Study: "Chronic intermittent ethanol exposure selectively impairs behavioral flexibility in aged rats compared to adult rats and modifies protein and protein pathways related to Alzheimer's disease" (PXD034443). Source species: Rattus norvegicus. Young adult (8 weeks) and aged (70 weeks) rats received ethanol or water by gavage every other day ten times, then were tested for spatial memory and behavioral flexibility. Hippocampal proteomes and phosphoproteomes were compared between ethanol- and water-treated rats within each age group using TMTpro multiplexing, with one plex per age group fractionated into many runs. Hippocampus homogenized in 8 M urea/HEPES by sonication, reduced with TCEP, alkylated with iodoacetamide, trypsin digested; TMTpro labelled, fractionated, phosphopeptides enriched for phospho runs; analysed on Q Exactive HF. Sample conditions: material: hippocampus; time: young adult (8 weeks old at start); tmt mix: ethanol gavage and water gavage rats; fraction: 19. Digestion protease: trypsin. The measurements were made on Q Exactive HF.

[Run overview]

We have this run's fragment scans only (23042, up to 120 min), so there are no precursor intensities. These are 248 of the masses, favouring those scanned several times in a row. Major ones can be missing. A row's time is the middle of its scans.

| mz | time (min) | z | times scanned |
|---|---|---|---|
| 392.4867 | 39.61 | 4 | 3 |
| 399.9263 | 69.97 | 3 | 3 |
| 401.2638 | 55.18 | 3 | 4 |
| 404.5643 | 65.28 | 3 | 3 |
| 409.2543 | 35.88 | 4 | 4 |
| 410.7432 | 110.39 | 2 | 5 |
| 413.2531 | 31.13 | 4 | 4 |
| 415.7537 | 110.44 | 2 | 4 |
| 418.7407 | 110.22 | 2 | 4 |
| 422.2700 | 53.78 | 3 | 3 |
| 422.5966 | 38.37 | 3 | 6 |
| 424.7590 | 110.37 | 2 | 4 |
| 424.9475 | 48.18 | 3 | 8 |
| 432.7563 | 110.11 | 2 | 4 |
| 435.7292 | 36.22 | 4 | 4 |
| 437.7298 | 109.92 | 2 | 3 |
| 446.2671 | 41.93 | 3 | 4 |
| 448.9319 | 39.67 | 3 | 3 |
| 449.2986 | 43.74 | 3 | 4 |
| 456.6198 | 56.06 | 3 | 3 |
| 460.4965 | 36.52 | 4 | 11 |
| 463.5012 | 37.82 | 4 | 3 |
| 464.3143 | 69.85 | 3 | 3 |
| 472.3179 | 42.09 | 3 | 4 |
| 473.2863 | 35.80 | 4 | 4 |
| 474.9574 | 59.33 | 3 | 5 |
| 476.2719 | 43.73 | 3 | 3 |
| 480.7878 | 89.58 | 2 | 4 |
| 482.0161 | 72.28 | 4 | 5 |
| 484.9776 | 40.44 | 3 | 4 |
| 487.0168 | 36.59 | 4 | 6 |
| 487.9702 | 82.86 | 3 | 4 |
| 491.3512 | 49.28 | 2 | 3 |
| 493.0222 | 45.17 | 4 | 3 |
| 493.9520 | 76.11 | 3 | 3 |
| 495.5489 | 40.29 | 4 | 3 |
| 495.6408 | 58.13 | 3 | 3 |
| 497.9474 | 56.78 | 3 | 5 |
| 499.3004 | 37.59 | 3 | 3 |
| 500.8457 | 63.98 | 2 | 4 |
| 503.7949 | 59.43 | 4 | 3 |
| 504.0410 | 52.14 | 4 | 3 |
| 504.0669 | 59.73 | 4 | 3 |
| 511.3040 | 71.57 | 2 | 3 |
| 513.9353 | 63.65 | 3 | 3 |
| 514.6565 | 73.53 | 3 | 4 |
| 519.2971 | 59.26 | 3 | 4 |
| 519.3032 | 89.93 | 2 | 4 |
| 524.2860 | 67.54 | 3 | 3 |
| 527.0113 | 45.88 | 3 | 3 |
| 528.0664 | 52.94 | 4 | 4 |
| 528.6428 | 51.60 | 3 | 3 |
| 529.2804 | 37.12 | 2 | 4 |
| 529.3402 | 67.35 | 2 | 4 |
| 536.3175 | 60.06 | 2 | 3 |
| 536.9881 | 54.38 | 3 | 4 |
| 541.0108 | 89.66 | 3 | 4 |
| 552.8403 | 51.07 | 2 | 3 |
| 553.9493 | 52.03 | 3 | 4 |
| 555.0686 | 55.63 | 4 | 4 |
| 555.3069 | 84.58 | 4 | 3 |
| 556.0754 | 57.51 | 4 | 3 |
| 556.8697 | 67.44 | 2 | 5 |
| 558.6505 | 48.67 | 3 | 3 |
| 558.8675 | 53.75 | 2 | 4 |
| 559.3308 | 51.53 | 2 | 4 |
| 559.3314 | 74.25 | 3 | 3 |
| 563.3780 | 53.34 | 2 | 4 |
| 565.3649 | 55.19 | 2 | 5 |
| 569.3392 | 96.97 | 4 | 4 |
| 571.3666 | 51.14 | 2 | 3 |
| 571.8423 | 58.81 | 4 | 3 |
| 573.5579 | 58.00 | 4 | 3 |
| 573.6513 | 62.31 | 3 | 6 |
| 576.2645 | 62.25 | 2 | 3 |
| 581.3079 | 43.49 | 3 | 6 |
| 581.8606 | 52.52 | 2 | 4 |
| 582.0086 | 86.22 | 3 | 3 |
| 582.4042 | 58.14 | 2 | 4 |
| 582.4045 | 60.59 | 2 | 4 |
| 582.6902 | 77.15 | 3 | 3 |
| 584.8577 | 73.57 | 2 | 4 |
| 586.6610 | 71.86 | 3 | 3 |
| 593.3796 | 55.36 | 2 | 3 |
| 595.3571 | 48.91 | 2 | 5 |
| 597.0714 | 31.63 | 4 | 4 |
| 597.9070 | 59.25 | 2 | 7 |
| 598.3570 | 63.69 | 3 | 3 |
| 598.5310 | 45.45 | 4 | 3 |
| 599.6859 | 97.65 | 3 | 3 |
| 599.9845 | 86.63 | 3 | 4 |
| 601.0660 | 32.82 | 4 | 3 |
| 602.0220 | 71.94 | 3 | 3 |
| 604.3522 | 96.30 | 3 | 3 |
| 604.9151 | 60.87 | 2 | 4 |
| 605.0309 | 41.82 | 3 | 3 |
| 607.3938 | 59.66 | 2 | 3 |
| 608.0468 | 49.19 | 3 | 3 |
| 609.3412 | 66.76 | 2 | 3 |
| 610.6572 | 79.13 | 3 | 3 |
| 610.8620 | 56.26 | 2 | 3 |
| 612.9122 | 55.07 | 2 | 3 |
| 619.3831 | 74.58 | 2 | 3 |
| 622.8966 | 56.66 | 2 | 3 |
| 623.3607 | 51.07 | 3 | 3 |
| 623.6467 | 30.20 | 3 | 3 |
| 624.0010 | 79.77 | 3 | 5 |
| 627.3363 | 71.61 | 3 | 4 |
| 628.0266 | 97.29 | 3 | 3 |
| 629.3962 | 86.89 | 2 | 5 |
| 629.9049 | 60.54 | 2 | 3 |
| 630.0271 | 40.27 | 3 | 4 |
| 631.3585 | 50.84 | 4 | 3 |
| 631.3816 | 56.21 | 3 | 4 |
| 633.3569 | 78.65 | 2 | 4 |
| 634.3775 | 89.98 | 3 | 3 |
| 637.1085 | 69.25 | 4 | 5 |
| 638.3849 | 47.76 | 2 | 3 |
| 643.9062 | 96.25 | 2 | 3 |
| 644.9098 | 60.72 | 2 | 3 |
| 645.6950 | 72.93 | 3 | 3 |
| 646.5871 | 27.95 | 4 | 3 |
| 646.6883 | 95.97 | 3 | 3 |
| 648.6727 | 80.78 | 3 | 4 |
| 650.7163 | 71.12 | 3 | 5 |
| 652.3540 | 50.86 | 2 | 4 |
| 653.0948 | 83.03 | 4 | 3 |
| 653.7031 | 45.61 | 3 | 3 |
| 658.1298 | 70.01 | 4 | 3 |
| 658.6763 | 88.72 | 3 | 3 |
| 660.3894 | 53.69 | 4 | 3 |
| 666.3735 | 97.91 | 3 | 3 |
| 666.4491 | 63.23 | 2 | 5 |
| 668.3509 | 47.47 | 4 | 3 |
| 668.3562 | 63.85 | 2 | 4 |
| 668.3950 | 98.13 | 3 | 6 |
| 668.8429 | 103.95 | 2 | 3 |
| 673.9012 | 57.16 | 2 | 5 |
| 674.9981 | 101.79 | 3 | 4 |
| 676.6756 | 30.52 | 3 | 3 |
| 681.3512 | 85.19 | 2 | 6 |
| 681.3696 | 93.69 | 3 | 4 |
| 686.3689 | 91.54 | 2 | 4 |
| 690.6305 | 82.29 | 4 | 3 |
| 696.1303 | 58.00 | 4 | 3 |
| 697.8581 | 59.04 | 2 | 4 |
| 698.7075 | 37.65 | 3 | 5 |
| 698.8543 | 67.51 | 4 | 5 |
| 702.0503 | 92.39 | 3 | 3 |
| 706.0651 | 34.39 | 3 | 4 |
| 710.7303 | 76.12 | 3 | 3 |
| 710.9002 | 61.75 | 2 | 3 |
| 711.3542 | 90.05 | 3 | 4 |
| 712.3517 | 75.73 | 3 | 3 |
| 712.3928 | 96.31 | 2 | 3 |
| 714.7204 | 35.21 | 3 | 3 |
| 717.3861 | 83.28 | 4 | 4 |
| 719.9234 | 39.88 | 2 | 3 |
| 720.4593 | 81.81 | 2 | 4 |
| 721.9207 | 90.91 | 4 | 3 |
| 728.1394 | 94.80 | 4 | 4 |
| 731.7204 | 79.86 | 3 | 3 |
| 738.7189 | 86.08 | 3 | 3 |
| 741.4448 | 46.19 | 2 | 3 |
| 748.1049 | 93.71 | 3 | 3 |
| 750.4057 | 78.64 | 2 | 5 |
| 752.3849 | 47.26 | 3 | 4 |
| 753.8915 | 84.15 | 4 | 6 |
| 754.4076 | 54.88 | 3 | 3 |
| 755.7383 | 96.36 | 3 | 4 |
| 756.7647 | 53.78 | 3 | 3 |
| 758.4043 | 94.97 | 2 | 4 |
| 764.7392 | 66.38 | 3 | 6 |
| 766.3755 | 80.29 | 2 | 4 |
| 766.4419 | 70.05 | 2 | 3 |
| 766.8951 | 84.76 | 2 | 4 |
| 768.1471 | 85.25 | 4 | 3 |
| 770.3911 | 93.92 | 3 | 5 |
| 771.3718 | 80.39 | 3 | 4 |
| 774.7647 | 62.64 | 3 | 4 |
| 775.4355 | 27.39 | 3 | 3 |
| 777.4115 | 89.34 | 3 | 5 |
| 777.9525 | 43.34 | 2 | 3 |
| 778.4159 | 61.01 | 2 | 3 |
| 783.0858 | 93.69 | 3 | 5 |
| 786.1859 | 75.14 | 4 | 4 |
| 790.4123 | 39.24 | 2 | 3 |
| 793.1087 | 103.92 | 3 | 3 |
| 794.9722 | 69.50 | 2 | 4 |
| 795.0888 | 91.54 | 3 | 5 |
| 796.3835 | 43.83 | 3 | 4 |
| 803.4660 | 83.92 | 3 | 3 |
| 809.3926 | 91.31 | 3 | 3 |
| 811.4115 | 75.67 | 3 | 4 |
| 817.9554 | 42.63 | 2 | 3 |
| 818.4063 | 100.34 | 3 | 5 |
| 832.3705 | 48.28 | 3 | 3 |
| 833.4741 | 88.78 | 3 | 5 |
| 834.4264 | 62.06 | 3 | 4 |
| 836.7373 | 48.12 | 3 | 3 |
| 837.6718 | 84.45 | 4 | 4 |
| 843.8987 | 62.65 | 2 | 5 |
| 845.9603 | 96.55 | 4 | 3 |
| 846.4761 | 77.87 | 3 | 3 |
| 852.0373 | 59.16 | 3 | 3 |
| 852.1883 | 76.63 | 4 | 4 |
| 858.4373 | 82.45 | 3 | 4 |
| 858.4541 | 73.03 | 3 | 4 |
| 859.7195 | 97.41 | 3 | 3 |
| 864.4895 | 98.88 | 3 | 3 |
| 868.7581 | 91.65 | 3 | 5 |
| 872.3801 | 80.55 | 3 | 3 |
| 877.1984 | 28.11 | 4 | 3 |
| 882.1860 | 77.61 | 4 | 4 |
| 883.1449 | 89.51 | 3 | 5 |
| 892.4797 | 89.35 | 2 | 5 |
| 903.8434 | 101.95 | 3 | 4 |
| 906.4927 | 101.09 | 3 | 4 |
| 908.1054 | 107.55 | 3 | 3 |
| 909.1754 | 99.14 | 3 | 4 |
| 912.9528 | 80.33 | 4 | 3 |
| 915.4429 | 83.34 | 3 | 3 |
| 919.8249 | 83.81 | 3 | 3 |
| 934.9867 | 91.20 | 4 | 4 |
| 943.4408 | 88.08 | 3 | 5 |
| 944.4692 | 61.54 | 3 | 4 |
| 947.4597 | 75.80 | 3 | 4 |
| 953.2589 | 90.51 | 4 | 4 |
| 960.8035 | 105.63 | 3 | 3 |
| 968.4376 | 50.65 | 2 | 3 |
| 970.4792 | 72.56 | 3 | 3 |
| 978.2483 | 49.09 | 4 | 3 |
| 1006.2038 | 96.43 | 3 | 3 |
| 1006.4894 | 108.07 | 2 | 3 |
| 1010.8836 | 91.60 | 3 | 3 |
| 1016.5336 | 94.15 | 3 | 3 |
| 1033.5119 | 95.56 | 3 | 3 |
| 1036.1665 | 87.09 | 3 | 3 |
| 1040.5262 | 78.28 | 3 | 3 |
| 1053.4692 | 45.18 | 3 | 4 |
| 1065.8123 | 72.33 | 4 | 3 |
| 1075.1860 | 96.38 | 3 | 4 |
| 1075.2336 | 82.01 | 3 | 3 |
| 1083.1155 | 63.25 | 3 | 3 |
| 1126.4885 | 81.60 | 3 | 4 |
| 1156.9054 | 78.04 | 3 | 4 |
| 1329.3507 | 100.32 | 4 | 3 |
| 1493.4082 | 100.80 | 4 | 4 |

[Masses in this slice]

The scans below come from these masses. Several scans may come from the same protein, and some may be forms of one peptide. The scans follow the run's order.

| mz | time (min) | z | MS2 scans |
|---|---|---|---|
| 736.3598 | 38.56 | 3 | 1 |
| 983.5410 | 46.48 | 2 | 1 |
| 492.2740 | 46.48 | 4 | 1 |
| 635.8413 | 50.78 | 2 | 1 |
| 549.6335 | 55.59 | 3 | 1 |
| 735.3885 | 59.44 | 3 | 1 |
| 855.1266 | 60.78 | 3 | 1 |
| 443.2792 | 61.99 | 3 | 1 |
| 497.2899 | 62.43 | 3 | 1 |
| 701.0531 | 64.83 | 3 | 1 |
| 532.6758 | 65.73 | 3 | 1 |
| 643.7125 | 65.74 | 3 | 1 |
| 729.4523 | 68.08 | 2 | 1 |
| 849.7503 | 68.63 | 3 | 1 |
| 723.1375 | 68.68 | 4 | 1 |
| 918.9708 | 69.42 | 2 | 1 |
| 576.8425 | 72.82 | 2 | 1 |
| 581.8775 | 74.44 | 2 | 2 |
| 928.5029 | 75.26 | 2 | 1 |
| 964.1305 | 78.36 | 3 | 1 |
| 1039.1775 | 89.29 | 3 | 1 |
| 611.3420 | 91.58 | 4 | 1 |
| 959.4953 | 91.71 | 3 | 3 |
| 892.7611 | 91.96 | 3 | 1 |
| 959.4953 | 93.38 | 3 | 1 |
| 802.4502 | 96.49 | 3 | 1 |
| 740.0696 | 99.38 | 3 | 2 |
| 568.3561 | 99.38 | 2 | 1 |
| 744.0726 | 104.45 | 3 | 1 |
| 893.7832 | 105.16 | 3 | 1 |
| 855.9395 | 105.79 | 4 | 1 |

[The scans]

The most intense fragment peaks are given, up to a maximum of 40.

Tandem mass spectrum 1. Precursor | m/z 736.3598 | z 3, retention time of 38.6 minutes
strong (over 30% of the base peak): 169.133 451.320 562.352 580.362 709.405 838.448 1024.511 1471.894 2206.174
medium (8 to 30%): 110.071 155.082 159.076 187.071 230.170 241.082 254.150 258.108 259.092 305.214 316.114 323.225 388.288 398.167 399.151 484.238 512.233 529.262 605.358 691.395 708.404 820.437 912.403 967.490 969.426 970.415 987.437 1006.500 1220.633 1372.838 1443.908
Proposed sequence: QETGISEGQGPVGEEEEK[TMTpro] (0.99)
Source protein: Density-regulated protein (Denr, B0BNB2)
Annotation: 155.082 int(GP); 159.076 int(TG); 187.071 int(EG); 241.082 b2-NH3; 254.150 int(GPV); 258.108 b2; 259.092 int(EE); 305.214 cleaved tag; 316.114 int(GEE); 398.167 b4-H2O; 399.151 b4-NH3; 451.320 y1; 512.233 b5-NH3; 529.262 b5; 562.352 y2-H2O; 580.362 y2; 691.395 y3-H2O; 709.405 y3; 820.437 y4-H2O; 838.448 y4; 912.403 b9-H2O; 967.490 y5; 969.426 b10-H2O; 970.415 b10-NH3; 987.437 b10; 1006.500 y6-H2O; 1024.511 y6; 1220.633 y8

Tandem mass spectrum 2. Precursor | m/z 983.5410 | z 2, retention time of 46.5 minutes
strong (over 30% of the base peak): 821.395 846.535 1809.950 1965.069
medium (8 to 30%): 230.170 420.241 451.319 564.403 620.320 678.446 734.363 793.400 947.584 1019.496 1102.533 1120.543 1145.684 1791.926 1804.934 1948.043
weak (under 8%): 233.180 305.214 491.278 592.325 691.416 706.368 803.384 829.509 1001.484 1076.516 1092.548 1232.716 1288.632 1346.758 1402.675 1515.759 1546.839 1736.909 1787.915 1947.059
Proposed sequence: [TMTpro]-DAENSPTTPANLK[TMTpro] (0.99)
Source protein: Breast carcinoma-amplified sequence 1 homolog (Bcas1, Q3ZB98)
Annotation: 305.214 cleaved tag; 420.241 b1; 451.319 y1; 491.278 b2; 564.403 y2; 592.325 a3; 620.320 b3; 678.446 y3; 706.368 a4; 734.363 b4; 793.400 a5; 803.384 b5-H2O; 821.395 b5; 829.509 y5-NH3; 846.535 y5; 947.584 y6; 1001.484 b7-H2O; 1019.496 b7; 1092.548 a8; 1102.533 b8-H2O; 1120.543 b8; 1145.684 y8; 1232.716 y9; 1288.632 b10; 1346.758 y10; 1402.675 b11; 1515.759 b12; 1546.839 y12

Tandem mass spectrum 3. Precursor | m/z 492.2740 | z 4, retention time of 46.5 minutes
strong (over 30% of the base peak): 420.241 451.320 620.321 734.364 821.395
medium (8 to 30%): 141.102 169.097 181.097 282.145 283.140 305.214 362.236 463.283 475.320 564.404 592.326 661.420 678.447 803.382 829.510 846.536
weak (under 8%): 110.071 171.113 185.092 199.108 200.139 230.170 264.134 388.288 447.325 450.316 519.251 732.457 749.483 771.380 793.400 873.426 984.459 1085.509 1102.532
Same neutral mass as scan 2, at another charge and at about the same time. The peaks in common include scan 2's b1, b3, b4, b5, y1, y2, y3 and y5.
Proposed sequence: [TMTpro]-DAENSPTTPANLK[TMTpro] (0.99)
Source protein: Breast carcinoma-amplified sequence 1 homolog (Bcas1, Q3ZB98)
Annotation: 141.102 int(PA-CO); 169.097 int(PA); 171.113 int(PT-CO); 181.097 int(PT-H2O); 185.092 int(SP); 199.108 int(PT); 283.140 int(PAN); 305.214 cleaved tag; 420.241 b1; 451.320 y1; 463.283 a2; 564.404 y2; 592.326 a3; 620.321 b3; 661.420 y3-NH3; 678.447 y3; 732.457 y4-NH3; 734.364 b4; 749.483 y4; 793.400 a5; 803.382 b5-H2O; 821.395 b5; 829.510 y5-NH3; 846.536 y5; 1102.532 b8-H2O

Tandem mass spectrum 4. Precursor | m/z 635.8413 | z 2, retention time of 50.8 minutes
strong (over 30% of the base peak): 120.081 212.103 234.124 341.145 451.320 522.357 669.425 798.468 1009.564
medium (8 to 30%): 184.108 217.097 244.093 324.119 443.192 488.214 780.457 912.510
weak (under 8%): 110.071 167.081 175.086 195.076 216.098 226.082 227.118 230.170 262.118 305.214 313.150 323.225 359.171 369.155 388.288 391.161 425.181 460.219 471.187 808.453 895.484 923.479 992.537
Proposed sequence: NFPNEFAK[TMTpro] (0.99)
Source protein: Density-regulated protein (Denr, B0BNB2)
Annotation: 120.081 imm F; 184.108 int(PN-CO); 212.103 int(PN); 216.098 int(NE-CO); 226.082 int(NE-H2O); 234.124 a2; 244.093 int(NE); 262.118 b2; 305.214 cleaved tag; 341.145 int(PNE); 359.171 b3; 391.161 int(NEF); 451.320 y1; 488.214 int(FPNE); 522.357 y2; 669.425 y3; 780.457 y4-H2O; 798.468 y4; 895.484 y5-NH3; 912.510 y5; 992.537 y6-NH3; 1009.564 y6

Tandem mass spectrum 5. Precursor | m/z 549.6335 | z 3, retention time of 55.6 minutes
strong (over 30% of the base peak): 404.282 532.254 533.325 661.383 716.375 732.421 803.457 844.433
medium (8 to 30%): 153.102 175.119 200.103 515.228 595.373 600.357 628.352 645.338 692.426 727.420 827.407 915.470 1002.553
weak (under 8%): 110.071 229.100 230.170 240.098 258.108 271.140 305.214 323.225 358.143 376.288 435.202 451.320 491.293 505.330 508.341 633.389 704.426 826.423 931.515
Proposed sequence: [TMTpro]-VEQAAQAIPMER (0.99)
Source protein: Amyloid beta precursor like protein 1 (Aplp1, A6J9X4)
Annotation: 175.119 y1; 200.103 int(QA); 229.100 int(PM); 240.098 int(EQ-H2O); 258.108 int(EQ); 271.140 int(QAA); 305.214 cleaved tag; 358.143 int(PME); 376.288 a1; 404.282 b1; 435.202 y3; 505.330 a2; 515.228 y4-NH3; 532.254 y4; 533.325 b2; 633.389 a3; 645.338 y5; 661.383 b3; 704.426 a4; 716.375 y6; 732.421 b4; 803.457 b5; 826.423 y7-H2O; 827.407 y7-NH3; 844.433 y7; 915.470 y8; 931.515 b6; 1002.553 b7

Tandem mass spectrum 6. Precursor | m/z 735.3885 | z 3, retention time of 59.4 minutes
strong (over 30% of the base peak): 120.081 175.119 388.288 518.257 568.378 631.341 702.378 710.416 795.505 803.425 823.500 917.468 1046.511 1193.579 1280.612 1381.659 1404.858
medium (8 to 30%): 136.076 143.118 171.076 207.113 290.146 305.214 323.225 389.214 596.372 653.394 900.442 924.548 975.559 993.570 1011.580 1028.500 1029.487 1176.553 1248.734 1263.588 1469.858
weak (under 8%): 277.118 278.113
Proposed sequence: K[TMTpro]YGGITSFENTAIEVDR (0.95) / [TMTpro]-KYGGITSFENTAIEVDR (0.05)
Source protein: Sodium-dependent proline transporter (Slc6a7, P28573)
Annotation (first sequence): 120.081 imm F; 136.076 imm Y; 175.119 y1; 277.118 int(FE); 278.113 int(YGG); 290.146 y2; 305.214 cleaved tag; 389.214 y3; 518.257 y4; 568.378 a2; 596.372 b2; 631.341 y5; 653.394 b3; 702.378 y6; 710.416 b4; 795.505 a5; 803.425 y7; 823.500 b5; 900.442 y8-NH3; 917.468 y8; 924.548 b6; 993.570 b7-H2O; 1011.580 b7; 1028.500 y9-H2O; 1029.487 y9-NH3; 1046.511 y9; 1176.553 y10-NH3; 1193.579 y10; 1263.588 y11-NH3; 1280.612 y11; 1381.659 y12

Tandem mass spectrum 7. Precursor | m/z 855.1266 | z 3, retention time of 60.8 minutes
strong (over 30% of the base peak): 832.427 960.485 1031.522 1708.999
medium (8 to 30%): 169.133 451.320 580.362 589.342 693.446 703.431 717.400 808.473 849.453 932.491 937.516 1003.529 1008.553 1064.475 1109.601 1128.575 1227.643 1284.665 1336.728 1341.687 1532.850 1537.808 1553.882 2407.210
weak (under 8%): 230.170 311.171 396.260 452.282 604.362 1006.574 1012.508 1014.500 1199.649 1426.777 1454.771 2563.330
Proposed sequence: [TMTpro]-FHQDQAPVGGLTAEDIEK[TMTpro] (0.99)
Source protein: Atypical kinase COQ8A, mitochondrial (Coq8a, Q5BJQ0)
Annotation: 311.171 int(PVGG); 451.320 y1; 452.282 b1; 580.362 y2; 589.342 b2; 693.446 y3; 717.400 b3; 808.473 y4; 832.427 b4; 849.453 precursor-NH3^3+; 932.491 a5; 937.516 y5; 960.485 b5; 1003.529 a6; 1008.553 y6; 1014.500 b6-NH3; 1031.522 b6; 1109.601 y7; 1128.575 b7; 1199.649 a8; 1227.643 b8; 1284.665 b9; 1336.728 y10; 1341.687 b10; 1426.777 a11; 1454.771 b11; 1532.850 y12; 1537.808 b12-H2O

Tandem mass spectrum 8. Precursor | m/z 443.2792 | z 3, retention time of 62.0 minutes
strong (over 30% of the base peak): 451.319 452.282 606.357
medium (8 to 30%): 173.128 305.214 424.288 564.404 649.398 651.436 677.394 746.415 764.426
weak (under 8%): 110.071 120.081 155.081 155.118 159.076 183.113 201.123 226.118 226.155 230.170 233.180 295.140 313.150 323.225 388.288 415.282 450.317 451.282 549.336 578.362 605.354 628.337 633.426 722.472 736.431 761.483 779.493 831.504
Proposed sequence: [TMTpro]-FPGASLK[TMTpro] (0.99)
Source protein: Isoleucine--tRNA ligase, cytoplasmic (Iars1, F1LS86)
Annotation: 120.081 imm F; 155.081 int(PG); 159.076 int(AS); 173.128 int(SL-CO); 183.113 int(SL-H2O); 201.123 int(SL); 226.118 int(PGA); 305.214 cleaved tag; 313.150 int(PGAS); 424.288 a1; 451.319 y1; 452.282 b1; 549.336 b2; 564.404 y2; 578.362 a3; 606.357 b3; 633.426 y3-H2O; 649.398 a4; 651.436 y3; 677.394 b4; 722.472 y4; 736.431 a5; 746.415 b5-H2O; 761.483 y5-H2O; 764.426 b5; 779.493 y5

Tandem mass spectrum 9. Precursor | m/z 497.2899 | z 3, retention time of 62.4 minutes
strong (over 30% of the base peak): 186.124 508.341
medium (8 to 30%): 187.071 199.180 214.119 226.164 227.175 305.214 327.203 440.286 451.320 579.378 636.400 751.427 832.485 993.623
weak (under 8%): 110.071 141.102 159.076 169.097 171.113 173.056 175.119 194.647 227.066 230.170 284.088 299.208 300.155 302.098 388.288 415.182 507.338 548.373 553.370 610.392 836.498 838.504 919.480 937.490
Proposed sequence: NVLLLGEDGAGK[TMTpro] (0.99)
Source protein: Cytoplasmic dynein 1 light intermediate chain 1 (Dync1li1, Q9QXU8)
Annotation: 159.076 int(GE-CO); 171.113 int(LG); 173.056 int(DG); 186.124 a2; 187.071 int(GE); 199.180 int(LL-CO); 214.119 b2; 226.164 y1^2+; 227.175 int(LL); 284.088 int(GED-H2O); 299.208 a3; 300.155 int(LGE); 302.098 int(GED); 305.214 cleaved tag; 327.203 b3; 415.182 int(LGED); 440.286 b4; 451.320 y1; 508.341 y2; 553.370 b5; 579.378 y3; 610.392 b6; 636.400 y4; 751.427 y5; 919.480 y7-H2O; 937.490 y7

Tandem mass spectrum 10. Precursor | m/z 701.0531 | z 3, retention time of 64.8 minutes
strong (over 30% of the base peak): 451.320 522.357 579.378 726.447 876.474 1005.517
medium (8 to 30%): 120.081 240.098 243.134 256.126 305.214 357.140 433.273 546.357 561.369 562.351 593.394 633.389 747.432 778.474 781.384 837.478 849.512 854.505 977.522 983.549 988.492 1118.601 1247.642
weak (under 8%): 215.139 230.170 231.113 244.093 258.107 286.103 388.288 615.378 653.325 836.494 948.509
Proposed sequence: [TMTpro]-QLSNEELEQFQK[TMTpro] (0.99)
Source protein: Isoleucine--tRNA ligase, cytoplasmic (Iars1, F1LS86)
Annotation: 120.081 imm F; 215.139 int(EL-CO); 240.098 int(EQ-H2O); 243.134 int(EL); 244.093 int(NE); 258.107 int(EQ); 305.214 cleaved tag; 433.273 b1; 451.320 y1; 546.357 b2; 561.369 y2-H2O; 562.351 y2-NH3; 579.378 y2; 615.378 b3-H2O; 633.389 b3; 726.447 y3; 747.432 b4; 836.494 y4-H2O; 837.478 y4-NH3; 854.505 y4; 876.474 b5; 977.522 a6; 983.549 y5; 988.492 b6-NH3; 1005.517 b6; 1118.601 b7; 1247.642 b8

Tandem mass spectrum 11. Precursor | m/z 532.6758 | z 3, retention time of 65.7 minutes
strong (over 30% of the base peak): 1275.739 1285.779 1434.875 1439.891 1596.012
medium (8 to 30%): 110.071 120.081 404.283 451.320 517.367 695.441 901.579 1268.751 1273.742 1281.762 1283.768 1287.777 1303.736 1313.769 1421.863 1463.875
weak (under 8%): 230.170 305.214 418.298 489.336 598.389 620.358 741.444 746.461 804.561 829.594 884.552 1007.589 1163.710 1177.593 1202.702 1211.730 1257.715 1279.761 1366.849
Proposed sequence: [TMTpro]-VIIRDPFK[TMTpro] (0.99)
Source protein: Arsenite methyltransferase (As3mt, Q8VHT6)
Annotation: 120.081 imm F; 305.214 cleaved tag; 404.283 b1; 451.320 y1; 517.367 b2; 598.389 y2; 695.441 y3; 884.552 b5-NH3; 901.579 b5; 1596.012 precursor

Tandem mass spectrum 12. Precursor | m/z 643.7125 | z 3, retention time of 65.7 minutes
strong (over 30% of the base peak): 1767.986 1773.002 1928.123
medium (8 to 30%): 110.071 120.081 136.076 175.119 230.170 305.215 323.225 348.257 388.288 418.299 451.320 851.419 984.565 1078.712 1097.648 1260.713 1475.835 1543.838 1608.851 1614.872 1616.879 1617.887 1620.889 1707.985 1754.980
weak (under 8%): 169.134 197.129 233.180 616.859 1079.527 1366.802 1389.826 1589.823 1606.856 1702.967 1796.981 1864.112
Proposed sequence: [TMTpro]-LK[TMTpro]LDQC[Carbamidomethyl]FQLR (0.90)
Source protein: Triple functional domain protein (Trio, F1M0Z1) (or a close relative)
Annotation: 120.081 imm F; 175.119 y1; 305.215 cleaved tag; 418.299 b1; 851.419 y6; 1078.712 b4; 1079.527 y8; 1366.802 b6

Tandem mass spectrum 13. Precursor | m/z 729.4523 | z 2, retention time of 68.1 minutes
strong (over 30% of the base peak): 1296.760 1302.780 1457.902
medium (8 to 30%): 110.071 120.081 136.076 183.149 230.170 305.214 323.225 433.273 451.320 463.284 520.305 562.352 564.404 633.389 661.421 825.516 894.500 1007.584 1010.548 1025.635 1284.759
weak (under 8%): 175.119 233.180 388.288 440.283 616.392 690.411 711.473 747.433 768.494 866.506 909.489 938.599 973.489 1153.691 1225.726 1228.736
Proposed sequence: [TMTpro]-QSLGGFLK[TMTpro] (0.99)
Source protein: Breast carcinoma-amplified sequence 1 homolog (Bcas1, Q3ZB98)
Annotation: 120.081 imm F; 305.214 cleaved tag; 433.273 b1; 451.320 y1; 520.305 b2; 564.404 y2; 633.389 b3; 690.411 b4; 711.473 y3; 747.433 b5; 768.494 y4; 825.516 y5; 866.506 a6; 894.500 b6; 938.599 y6; 1007.584 b7; 1025.635 y7; 1457.902 precursor

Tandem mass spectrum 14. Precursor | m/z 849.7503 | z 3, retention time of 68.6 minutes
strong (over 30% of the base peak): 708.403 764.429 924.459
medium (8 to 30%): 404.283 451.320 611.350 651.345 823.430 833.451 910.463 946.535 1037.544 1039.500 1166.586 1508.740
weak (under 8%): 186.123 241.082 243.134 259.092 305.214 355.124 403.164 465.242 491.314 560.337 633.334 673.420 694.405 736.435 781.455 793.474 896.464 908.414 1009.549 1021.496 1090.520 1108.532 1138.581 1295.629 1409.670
Proposed sequence: [TMTpro]-VSC[Carbamidomethyl]LC[Carbamidomethyl]LEENVESDPC[Carbamidomethyl]K[TMTpro] (0.99)
Source protein: Triple functional domain protein (Trio, F1M0Z1)
Annotation: 241.082 int(EE-H2O); 243.134 int(LE); 259.092 int(EE); 305.214 cleaved tag; 403.164 int(C[Carbamidomethyl]LE); 404.283 b1; 451.320 y1; 491.314 b2; 611.350 y2; 633.334 b3-H2O; 651.345 b3; 708.403 y3; 736.435 a4; 764.429 b4; 823.430 y4; 896.464 a5; 910.463 y5; 924.459 b5; 1009.549 a6; 1021.496 y6-H2O; 1037.544 b6; 1039.500 y6; 1138.581 y7; 1166.586 b7; 1295.629 b8; 1409.670 b9; 1508.740 b10

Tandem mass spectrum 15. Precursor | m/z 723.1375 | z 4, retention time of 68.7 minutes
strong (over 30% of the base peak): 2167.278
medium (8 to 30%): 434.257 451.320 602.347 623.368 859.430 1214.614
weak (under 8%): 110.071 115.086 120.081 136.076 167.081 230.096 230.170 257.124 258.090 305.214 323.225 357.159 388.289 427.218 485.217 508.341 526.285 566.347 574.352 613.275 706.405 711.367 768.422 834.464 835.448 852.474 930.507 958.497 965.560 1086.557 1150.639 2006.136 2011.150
Proposed sequence: [TMTpro]-EPAPC[Carbamidomethyl]VQQPTVEVNALQTGDK[TMTpro] (0.99)
Source protein: Breast carcinoma-amplified sequence 1 homolog (Bcas1, Q3ZB98)
Annotation: 230.096 int(PC[Carbamidomethyl]-CO); 257.124 int(QQ); 258.090 int(PC[Carbamidomethyl]); 305.214 cleaved tag; 357.159 int(PC[Carbamidomethyl]V); 427.218 int(PTVE); 434.257 b1; 451.320 y1; 485.217 int(PC[Carbamidomethyl]VQ); 526.285 int(PTVEV); 566.347 y2; 574.352 a3; 602.347 b3; 613.275 int(PC[Carbamidomethyl]VQQ); 623.368 y3; 706.405 y4-H2O; 834.464 y5-H2O; 835.448 y5-NH3; 852.474 y5; 859.430 b5; 930.507 a6; 958.497 b6; 965.560 y6; 1086.557 b7; 1150.639 y8; 1214.614 b8

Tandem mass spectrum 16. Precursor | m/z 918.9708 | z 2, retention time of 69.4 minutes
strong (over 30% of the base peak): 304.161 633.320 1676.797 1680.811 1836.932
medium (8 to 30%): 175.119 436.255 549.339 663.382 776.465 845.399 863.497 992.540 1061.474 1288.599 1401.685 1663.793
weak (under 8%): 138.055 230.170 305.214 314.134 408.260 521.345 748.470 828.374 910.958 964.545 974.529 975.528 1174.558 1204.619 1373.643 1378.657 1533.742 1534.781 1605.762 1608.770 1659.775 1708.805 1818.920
Proposed sequence: [TMTpro]-MINLSEPDTIDER (0.99)
Source protein: Plastin 1 (Pls1, A0A0G2QC04)
Annotation: 175.119 y1; 304.161 y2; 305.214 cleaved tag; 314.134 int(SEP); 408.260 a1; 436.255 b1; 521.345 a2; 549.339 b2; 633.320 y5; 663.382 b3; 748.470 a4; 776.465 b4; 828.374 y7-NH3; 845.399 y7; 863.497 b5; 964.545 a6; 974.529 b6-H2O; 992.540 b6; 1061.474 y9; 1174.558 y10; 1204.619 b8; 1288.599 y11; 1401.685 y12; 1836.932 precursor

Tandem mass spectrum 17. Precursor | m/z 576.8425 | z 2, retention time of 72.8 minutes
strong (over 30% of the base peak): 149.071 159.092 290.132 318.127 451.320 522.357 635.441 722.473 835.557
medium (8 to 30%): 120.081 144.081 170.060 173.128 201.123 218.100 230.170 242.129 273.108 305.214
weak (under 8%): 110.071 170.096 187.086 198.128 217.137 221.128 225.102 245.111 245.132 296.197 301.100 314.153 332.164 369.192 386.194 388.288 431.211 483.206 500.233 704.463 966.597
Proposed sequence: WMLSLAK[TMTpro] (0.99)
Source protein: 2',3'-cyclic-nucleotide 3'-phosphodiesterase (Cnp, P13233)
Annotation: 159.092 imm W; 173.128 int(LS-CO); 201.123 int(LS); 217.137 int(ML-CO); 245.132 int(ML); 290.132 a2; 305.214 cleaved tag; 314.153 int(MLS-H2O); 318.127 b2; 332.164 int(MLS); 431.211 b3; 451.320 y1; 500.233 b4-H2O; 522.357 y2; 635.441 y3; 704.463 y4-H2O; 722.473 y4; 835.557 y5; 966.597 y6

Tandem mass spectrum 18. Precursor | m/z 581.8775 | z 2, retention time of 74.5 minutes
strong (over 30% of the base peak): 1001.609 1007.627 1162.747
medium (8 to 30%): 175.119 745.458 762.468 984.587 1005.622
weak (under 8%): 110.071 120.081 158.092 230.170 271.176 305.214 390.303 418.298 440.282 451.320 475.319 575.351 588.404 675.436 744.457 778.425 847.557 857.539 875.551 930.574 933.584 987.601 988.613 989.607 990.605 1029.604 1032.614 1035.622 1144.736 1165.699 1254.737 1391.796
Proposed sequence: [TMTpro]-LGISSLIR (0.99)
Source protein: Glycogen debranching enzyme (Agl, A6HVA9)
Annotation: 158.092 y1-NH3; 175.119 y1; 271.176 y2-NH3; 305.214 cleaved tag; 390.303 a1; 418.298 b1; 475.319 b2; 575.351 y5; 588.404 b3; 675.436 b4; 744.457 b5-H2O; 745.458 y7; 762.468 b5; 847.557 a6; 857.539 b6-H2O; 875.551 b6; 1162.747 precursor

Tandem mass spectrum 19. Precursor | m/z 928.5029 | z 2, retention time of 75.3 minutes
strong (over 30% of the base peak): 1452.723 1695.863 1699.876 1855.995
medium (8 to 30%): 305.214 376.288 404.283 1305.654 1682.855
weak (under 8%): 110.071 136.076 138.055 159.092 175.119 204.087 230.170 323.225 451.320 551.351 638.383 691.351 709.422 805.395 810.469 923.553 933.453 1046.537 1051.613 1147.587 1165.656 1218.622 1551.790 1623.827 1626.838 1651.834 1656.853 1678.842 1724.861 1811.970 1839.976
Proposed sequence: [TMTpro]-VFSATLQNWQTTR (0.99)
Source protein: Exportin-T (Xpot, A0A8I5ZT11)
Annotation: 159.092 imm W; 175.119 y1; 305.214 cleaved tag; 376.288 a1; 404.283 b1; 551.351 b2; 638.383 b3; 691.351 y5; 709.422 b4; 805.395 y6; 810.469 b5; 923.553 b6; 933.453 y7; 1046.537 y8; 1051.613 b7; 1147.587 y9; 1165.656 b8; 1218.622 y10; 1305.654 y11; 1452.723 y12; 1855.995 precursor

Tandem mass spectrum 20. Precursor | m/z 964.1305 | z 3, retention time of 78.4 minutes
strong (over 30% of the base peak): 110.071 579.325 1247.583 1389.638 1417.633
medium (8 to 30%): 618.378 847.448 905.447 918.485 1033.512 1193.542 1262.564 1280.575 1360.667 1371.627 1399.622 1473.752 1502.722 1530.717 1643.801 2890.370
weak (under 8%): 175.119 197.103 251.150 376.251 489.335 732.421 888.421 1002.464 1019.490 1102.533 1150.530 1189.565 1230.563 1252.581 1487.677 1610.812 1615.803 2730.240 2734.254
Proposed sequence: [TMTpro]-ALENDADC[Carbamidomethyl]SHLLPMNPNDGSLFR (0.99)
Source protein: Plastin 1 (Pls1, A0A0G2QC04)
Annotation: 110.071 imm H; 175.119 y1; 251.150 int(HL); 376.251 b1; 489.335 b2; 579.325 y5; 618.378 b3; 732.421 b4; 847.448 b5; 888.421 y8-NH3; 905.447 y8; 918.485 b6; 1002.464 y9-NH3; 1019.490 y9; 1033.512 b7; 1150.530 y10; 1193.542 b8; 1230.563 y11-NH3; 1247.583 y11; 1252.581 a9; 1262.564 b9-H2O; 1280.575 b9; 1360.667 y12; 1389.638 a10; 1399.622 b10-H2O; 1417.633 b10; 1473.752 y13; 1502.722 a11; 1530.717 b11; 1610.812 y14; 1615.803 a12; 1643.801 b12; 2890.370 precursor

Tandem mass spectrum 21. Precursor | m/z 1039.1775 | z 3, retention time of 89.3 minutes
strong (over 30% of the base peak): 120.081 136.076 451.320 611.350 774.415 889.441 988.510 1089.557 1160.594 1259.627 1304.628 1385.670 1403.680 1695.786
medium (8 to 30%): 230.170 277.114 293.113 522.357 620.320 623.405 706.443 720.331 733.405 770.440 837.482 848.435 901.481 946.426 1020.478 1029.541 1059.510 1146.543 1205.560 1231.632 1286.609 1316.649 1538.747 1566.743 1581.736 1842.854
Proposed sequence: VDAYDRPELSLGSYEFLATVDYC[Carbamidomethyl]K[TMTpro] (0.99)
Source protein: SEC24 homolog C, COPII coat complex component (Sec24c, A0A0G2K626)
Annotation: 120.081 imm F; 136.076 imm Y; 293.113 int(YE); 451.320 y1; 611.350 y2; 720.331 b6; 774.415 y3; 889.441 y4; 946.426 b8; 988.510 y5; 1059.510 b9; 1089.557 y6; 1146.543 b10; 1160.594 y7; 1231.632 a11; 1259.627 b11; 1316.649 b12; 1385.670 b13-H2O; 1403.680 b13; 1538.747 a14; 1566.743 b14; 1695.786 b15; 1842.854 b16

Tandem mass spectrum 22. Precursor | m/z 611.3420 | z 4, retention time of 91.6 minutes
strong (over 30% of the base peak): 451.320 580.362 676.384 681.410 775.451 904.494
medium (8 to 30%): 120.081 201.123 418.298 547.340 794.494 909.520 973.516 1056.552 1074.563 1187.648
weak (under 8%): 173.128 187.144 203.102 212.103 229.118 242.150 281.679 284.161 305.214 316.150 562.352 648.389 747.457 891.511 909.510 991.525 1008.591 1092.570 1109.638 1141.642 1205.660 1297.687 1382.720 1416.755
Proposed sequence: [TMTpro]-LEEVESTLQTVDLTEK[TMTpro] (0.99)
Source protein: Breast carcinoma-amplified sequence 1 homolog (Bcas1, Q3ZB98)
Annotation: 173.128 int(TV-CO); 201.123 int(TV); 229.118 int(EV); 242.150 int(LQ); 281.679 y2-H2O^2+; 305.214 cleaved tag; 316.150 int(VES); 418.298 b1; 451.320 y1; 547.340 b2; 562.352 y2-H2O; 580.362 y2; 648.389 a3; 676.384 b3; 681.410 y3; 747.457 a4; 775.451 b4; 794.494 y4; 891.511 y5-H2O; 904.494 b5; 909.520 y5; 973.516 b6-H2O; 991.525 b6; 1008.591 y6; 1074.563 b7-H2O; 1092.570 b7; 1109.638 y7; 1187.648 b8-H2O; 1205.660 b8; 1416.755 b10-H2O

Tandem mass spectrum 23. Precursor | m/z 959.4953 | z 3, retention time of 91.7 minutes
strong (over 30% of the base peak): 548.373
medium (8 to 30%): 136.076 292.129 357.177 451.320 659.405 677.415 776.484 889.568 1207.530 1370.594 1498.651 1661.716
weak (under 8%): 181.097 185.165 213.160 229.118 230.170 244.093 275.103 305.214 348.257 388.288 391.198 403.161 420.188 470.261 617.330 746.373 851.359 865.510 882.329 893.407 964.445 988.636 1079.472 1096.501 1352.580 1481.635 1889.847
Proposed sequence: LDQLFEM[Oxidation]ADQYQYQVVLVEPK[TMTpro] (0.99)
Source protein: 2',3'-cyclic-nucleotide 3'-phosphodiesterase (Cnp, P13233)
Annotation: 136.076 imm Y; 185.165 int(VL-CO); 213.160 int(VL); 229.118 b2; 244.093 int(DQ); 292.129 int(QY); 305.214 cleaved tag; 357.177 b3; 391.198 int(YQV); 420.188 int(QYQ); 451.320 y1; 470.261 b4; 548.373 y2; 617.330 b5; 659.405 y3-H2O; 677.415 y3; 746.373 b6; 776.484 y4; 889.568 y5; 893.407 b7; 964.445 b8; 988.636 y6; 1079.472 b9; 1207.530 b10; 1352.580 b11-H2O; 1370.594 b11; 1481.635 b12-NH3; 1498.651 b12; 1661.716 b13

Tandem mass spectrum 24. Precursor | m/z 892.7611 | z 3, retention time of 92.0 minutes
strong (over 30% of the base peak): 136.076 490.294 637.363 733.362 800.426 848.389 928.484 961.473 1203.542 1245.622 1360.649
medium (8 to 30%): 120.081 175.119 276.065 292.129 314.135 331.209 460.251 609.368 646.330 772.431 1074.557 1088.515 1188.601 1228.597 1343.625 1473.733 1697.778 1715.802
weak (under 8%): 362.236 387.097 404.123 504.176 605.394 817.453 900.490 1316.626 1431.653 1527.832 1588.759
Proposed sequence: [TMTpro]-GQFYQC[Carbamidomethyl]DLDGNLLDSWEGVR (0.99)
Source protein: WD repeat-containing protein 26 (Wdr26, F1LTR1)
Annotation: 120.081 imm F; 136.076 imm Y; 175.119 y1; 276.065 int(C[Carbamidomethyl]D); 292.129 int(YQ); 331.209 y3; 362.236 b1; 404.123 int(QC[Carbamidomethyl]D); 460.251 y4; 490.294 b2; 504.176 int(C[Carbamidomethyl]DLD); 609.368 a3; 637.363 b3; 646.330 y5; 733.362 y6; 772.431 a4; 800.426 b4; 848.389 y7; 900.490 a5; 928.484 b5; 961.473 y8; 1074.557 y9; 1088.515 b6; 1188.601 y10; 1203.542 b7; 1228.597 y11-NH3; 1245.622 y11; 1316.626 b8; 1343.625 y12-NH3; 1360.649 y12; 1431.653 b9; 1473.733 y13; 1588.759 y14; 1697.778 b12-H2O; 1715.802 b12

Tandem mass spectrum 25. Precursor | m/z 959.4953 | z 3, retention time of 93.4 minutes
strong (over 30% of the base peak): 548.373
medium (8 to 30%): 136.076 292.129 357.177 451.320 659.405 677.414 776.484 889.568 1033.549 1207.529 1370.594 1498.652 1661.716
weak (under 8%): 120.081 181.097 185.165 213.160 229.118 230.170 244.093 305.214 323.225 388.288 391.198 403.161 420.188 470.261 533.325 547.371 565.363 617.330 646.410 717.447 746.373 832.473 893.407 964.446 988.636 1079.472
Same precursor as scan 23, but 2 min later. The peaks in common include scan 23's b12, b13, y1, y2, y3, y4, y5 and y6.
Proposed sequence: LDQLFEM[Oxidation]ADQYQYQVVLVEPK[TMTpro] (0.99)
Source protein: 2',3'-cyclic-nucleotide 3'-phosphodiesterase (Cnp, P13233)
Annotation: 120.081 imm F; 136.076 imm Y; 185.165 int(VL-CO); 213.160 int(VL); 229.118 b2; 244.093 int(DQ); 292.129 int(QY); 305.214 cleaved tag; 357.177 b3; 391.198 int(YQV); 420.188 int(QYQ); 451.320 y1; 470.261 b4; 548.373 y2; 617.330 b5; 659.405 y3-H2O; 677.414 y3; 746.373 b6; 776.484 y4; 889.568 y5; 893.407 b7; 964.446 b8; 988.636 y6; 1079.472 b9; 1207.529 b10; 1370.594 b11; 1498.652 b12; 1661.716 b13

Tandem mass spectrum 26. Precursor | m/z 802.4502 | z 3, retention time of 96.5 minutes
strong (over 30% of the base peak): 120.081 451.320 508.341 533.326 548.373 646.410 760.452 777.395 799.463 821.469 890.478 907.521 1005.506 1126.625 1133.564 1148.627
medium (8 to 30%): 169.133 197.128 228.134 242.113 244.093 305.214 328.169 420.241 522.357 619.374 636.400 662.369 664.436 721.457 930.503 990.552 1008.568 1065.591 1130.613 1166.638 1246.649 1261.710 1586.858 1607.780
Proposed sequence: [TMTpro]-DLLNFTGTIPVMYQGK[TMTpro] (0.99)
Source protein: UEV and lactate/malate dehyrogenase domains (Uevld, A0A8I6ALM7)
Annotation: 120.081 imm F; 169.133 int(PV-CO); 197.128 int(PV); 228.134 int(LN); 305.214 cleaved tag; 328.169 int(PVM); 420.241 b1; 451.320 y1; 508.341 y2; 533.326 b2; 619.374 y3-NH3; 636.400 y3; 646.410 b3; 662.369 y9-NH3^2+; 760.452 b4; 799.463 y4; 907.521 b5; 930.503 y5; 990.552 b6-H2O; 1008.568 b6; 1065.591 b7; 1126.625 y7; 1148.627 b8-H2O; 1166.638 b8; 1261.710 b9-H2O

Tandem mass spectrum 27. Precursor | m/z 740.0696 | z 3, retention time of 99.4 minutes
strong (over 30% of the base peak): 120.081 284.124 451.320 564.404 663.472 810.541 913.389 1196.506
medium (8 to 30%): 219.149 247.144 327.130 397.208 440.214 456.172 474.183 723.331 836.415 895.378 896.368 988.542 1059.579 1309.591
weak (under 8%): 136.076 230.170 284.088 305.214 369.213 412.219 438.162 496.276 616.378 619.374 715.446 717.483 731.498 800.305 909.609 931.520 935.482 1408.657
Proposed sequence: EGDATPDNIPADIVFVLK[TMTpro] (0.99)
Source protein: DnaJ heat shock protein family (Hsp40) member B5 (Dnajb5, A0A0G2K9H9)
Annotation: 120.081 imm F; 219.149 int(VF-CO); 247.144 int(VF); 284.088 b3-H2O; 284.124 int(PAD); 305.214 cleaved tag; 327.130 int(PDN); 397.208 int(IPAD); 440.214 int(PDNI); 451.320 y1; 456.172 b5-H2O; 474.183 b5; 496.276 int(PADIV); 564.404 y2; 663.472 y3; 800.305 b8; 810.541 y4; 895.378 b9-H2O; 896.368 b9-NH3; 909.609 y5; 913.389 b9; 1196.506 b12; 1309.591 b13; 1408.657 b14

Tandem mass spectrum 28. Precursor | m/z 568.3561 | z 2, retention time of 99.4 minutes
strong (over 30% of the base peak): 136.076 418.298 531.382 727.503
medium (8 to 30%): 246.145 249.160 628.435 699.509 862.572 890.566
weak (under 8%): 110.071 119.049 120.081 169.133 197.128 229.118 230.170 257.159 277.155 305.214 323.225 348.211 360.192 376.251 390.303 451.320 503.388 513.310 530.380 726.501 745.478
Proposed sequence: [TMTpro]-LLPVYLN (0.95)
Source protein: SEC24 homolog C, COPII coat complex component (Sec24c, A0A0G2K626)
Annotation: 136.076 imm Y; 169.133 int(PV-CO); 197.128 int(PV); 229.118 y2-NH3; 246.145 y2; 249.160 int(YL-CO); 277.155 int(YL); 305.214 cleaved tag; 360.192 int(PVY); 390.303 a1; 418.298 b1; 503.388 a2; 531.382 b2; 628.435 b3; 699.509 a4; 727.503 b4; 862.572 a5; 890.566 b5

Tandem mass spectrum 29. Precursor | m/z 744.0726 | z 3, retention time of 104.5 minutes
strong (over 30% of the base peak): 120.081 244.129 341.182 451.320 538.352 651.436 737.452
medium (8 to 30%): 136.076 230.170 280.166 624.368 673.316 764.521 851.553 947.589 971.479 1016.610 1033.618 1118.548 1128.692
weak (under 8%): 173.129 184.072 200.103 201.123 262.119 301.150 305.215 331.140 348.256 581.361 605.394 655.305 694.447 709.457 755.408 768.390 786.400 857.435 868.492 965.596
Proposed sequence: AGATSEGVLANFFNSLLSK[TMTpro] (0.99)
Source protein: Cytoplasmic dynein 1 light intermediate chain 1 (Dync1li1, Q9QXU8)
Annotation: 120.081 imm F; 173.129 int(SL-CO); 200.103 b3; 201.123 int(SL); 262.119 int(NF); 301.150 b4; 305.215 cleaved tag; 451.320 y1; 538.352 y2; 651.436 y3; 655.305 b8-H2O; 673.316 b8; 764.521 y4; 768.390 b9-H2O; 786.400 b9; 851.553 y5; 857.435 b10; 947.589 y6-H2O; 965.596 y6; 971.479 b11; 1118.548 b12

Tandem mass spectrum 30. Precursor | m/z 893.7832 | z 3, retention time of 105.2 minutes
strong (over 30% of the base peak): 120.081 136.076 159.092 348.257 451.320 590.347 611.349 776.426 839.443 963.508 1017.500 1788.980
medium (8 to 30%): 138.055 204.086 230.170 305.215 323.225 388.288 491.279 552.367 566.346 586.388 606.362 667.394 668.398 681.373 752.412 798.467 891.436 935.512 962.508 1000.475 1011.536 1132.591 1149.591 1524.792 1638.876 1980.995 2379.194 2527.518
Proposed sequence: [TMTpro]-DAVWWWLQC[Carbamidomethyl]IQDYC[Carbamidomethyl]K[TMTpro] (0.99)
Source protein: Glycogen debranching enzyme (Agl, A6HVA9)
Annotation: 136.076 imm Y; 159.092 imm W; 305.215 cleaved tag; 451.320 y1; 491.279 b2; 590.347 b3; 611.349 y2; 776.426 b4; 962.508 b5; 1000.475 y5-NH3; 1017.500 y5

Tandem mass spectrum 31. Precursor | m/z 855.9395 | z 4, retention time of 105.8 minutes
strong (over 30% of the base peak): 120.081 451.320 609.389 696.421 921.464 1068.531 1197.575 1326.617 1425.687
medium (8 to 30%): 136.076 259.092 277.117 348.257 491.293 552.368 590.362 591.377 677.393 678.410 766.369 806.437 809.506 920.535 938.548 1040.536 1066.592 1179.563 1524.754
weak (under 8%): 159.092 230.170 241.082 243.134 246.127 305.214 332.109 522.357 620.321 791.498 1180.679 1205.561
Proposed sequence: [TMTpro]-WVSEDFEEVVC[Carbamidomethyl]IGSVAELEELSGTK[TMTpro] (0.99)
Source protein: Isoleucine--tRNA ligase, cytoplasmic (Iars1, F1LS86)
Annotation: 120.081 imm F; 159.092 imm W; 241.082 int(EE-H2O); 243.134 int(EL); 259.092 int(EE); 277.117 int(FE); 305.214 cleaved tag; 332.109 int(SED); 451.320 y1; 491.293 b1; 552.368 y2; 590.362 b2; 591.377 y3-H2O; 609.389 y3; 677.393 b3; 678.410 y4-H2O; 696.421 y4; 791.498 y5-H2O; 806.437 b4; 809.506 y5; 920.535 y6-H2O; 921.464 b5; 938.548 y6; 1040.536 a6; 1068.531 b6; 1179.563 b7-H2O; 1180.679 y8; 1197.575 b7; 1326.617 b8; 1425.687 b9; 1524.754 b10

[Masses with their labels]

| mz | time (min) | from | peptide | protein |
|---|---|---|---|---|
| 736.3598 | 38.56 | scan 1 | QETGISEGQGPVGEEEEK[TMTpro] | Denr |
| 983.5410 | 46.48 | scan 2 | [TMTpro]-DAENSPTTPANLK[TMTpro] | Bcas1 |
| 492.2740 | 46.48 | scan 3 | [TMTpro]-DAENSPTTPANLK[TMTpro] | Bcas1 |
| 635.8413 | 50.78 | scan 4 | NFPNEFAK[TMTpro] | Denr |
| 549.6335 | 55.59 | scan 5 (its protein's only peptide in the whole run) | [TMTpro]-VEQAAQAIPMER | Aplp1 (rests on one peptide) |
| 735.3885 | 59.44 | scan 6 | K[TMTpro]YGGITSFENTAIEVDR (site uncertain) | Slc6a7 |
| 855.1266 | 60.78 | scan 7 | [TMTpro]-FHQDQAPVGGLTAEDIEK[TMTpro] | Coq8a |
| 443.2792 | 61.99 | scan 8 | [TMTpro]-FPGASLK[TMTpro] | Iars1 |
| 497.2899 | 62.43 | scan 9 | NVLLLGEDGAGK[TMTpro] | Dync1li1 |
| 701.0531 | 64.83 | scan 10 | [TMTpro]-QLSNEELEQFQK[TMTpro] | Iars1 |
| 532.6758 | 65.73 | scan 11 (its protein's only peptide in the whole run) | [TMTpro]-VIIRDPFK[TMTpro] | As3mt (rests on one peptide) |
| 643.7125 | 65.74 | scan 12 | [TMTpro]-LK[TMTpro]LDQC[Carbamidomethyl]FQLR | Trio (or a close relative) |
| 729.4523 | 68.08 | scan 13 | [TMTpro]-QSLGGFLK[TMTpro] | Bcas1 |
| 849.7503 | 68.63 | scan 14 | [TMTpro]-VSC[Carbamidomethyl]LC[Carbamidomethyl]LEENVESDPC[Carbamidomethyl]K[TMTpro] | Trio |
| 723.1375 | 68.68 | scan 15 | [TMTpro]-EPAPC[Carbamidomethyl]VQQPTVEVNALQTGDK[TMTpro] | Bcas1 |
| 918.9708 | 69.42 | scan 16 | [TMTpro]-MINLSEPDTIDER | Pls1 |
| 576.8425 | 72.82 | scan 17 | WMLSLAK[TMTpro] | Cnp |
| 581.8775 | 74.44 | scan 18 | [TMTpro]-LGISSLIR | Agl |
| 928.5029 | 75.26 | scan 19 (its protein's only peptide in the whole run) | [TMTpro]-VFSATLQNWQTTR | Xpot (rests on one peptide) |
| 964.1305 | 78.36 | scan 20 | [TMTpro]-ALENDADC[Carbamidomethyl]SHLLPMNPNDGSLFR | Pls1 |
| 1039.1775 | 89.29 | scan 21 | VDAYDRPELSLGSYEFLATVDYC[Carbamidomethyl]K[TMTpro] | Sec24c |
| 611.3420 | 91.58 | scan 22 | [TMTpro]-LEEVESTLQTVDLTEK[TMTpro] | Bcas1 |
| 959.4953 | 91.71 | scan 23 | LDQLFEM[Oxidation]ADQYQYQVVLVEPK[TMTpro] | Cnp |
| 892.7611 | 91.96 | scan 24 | [TMTpro]-GQFYQC[Carbamidomethyl]DLDGNLLDSWEGVR | Wdr26 |
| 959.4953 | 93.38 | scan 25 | LDQLFEM[Oxidation]ADQYQYQVVLVEPK[TMTpro] | Cnp |
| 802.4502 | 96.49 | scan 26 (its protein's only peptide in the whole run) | [TMTpro]-DLLNFTGTIPVMYQGK[TMTpro] | Uevld (rests on one peptide) |
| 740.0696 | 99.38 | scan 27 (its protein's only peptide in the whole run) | EGDATPDNIPADIVFVLK[TMTpro] | Dnajb5 (rests on one peptide) |
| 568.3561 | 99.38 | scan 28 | [TMTpro]-LLPVYLN | Sec24c |
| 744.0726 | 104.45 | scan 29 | AGATSEGVLANFFNSLLSK[TMTpro] | Dync1li1 |
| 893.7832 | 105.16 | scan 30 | [TMTpro]-DAVWWWLQC[Carbamidomethyl]IQDYC[Carbamidomethyl]K[TMTpro] | Agl |
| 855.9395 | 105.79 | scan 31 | [TMTpro]-WVSEDFEEVVC[Carbamidomethyl]IGSVAELEELSGTK[TMTpro] | Iars1 |

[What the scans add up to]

- Scans 1 and 4: 2 peptides of Density-regulated protein (Denr, B0BNB2). These scans cover residues 56-63 and 72-89 of its 194 residues.
- Scans 2, 3, 13, 15 and 22: 4 peptides of Breast carcinoma-amplified sequence 1 homolog (Bcas1, Q3ZB98). These scans cover residues 310-322, 406-421, 526-546 and 556-563 of its 589 residues.
- Scans 8, 10 and 31: 3 peptides of Isoleucine--tRNA ligase, cytoplasmic (Iars1, F1LS86). These scans cover residues 279-285, 470-494 and 918-929 of its 1262 residues.
- Scans 9 and 29: 2 peptides of Cytoplasmic dynein 1 light intermediate chain 1 (Dync1li1, Q9QXU8). These scans cover residues 69-80 and 436-454 of its 523 residues.
- Scans 12 and 14: 2 peptides of Triple functional domain protein (Trio, F1M0Z1). These scans cover residues 334-343 and 2221-2236 of its 3100 residues. 1 of the peptides could also come from a close relative.
- Scans 16 and 20: 2 peptides of Plastin 1 (Pls1, A0A0G2QC04). These scans cover residues 135-157 and 168-180 of its 637 residues.
- Scans 17, 23 and 25: 2 peptides of 2',3'-cyclic-nucleotide 3'-phosphodiesterase (Cnp, P13233). These scans cover residues 130-150 and 379-385 of its 420 residues.
- Scans 18 and 30: 2 peptides of Glycogen debranching enzyme (Agl, A6HVA9). These scans cover residues 571-578 and 1152-1166 of its 1532 residues.
- Scans 21 and 28: 2 peptides of SEC24 homolog C, COPII coat complex component (Sec24c, A0A0G2K626). These scans cover residues 495-518 and 927-933 of its 1118 residues.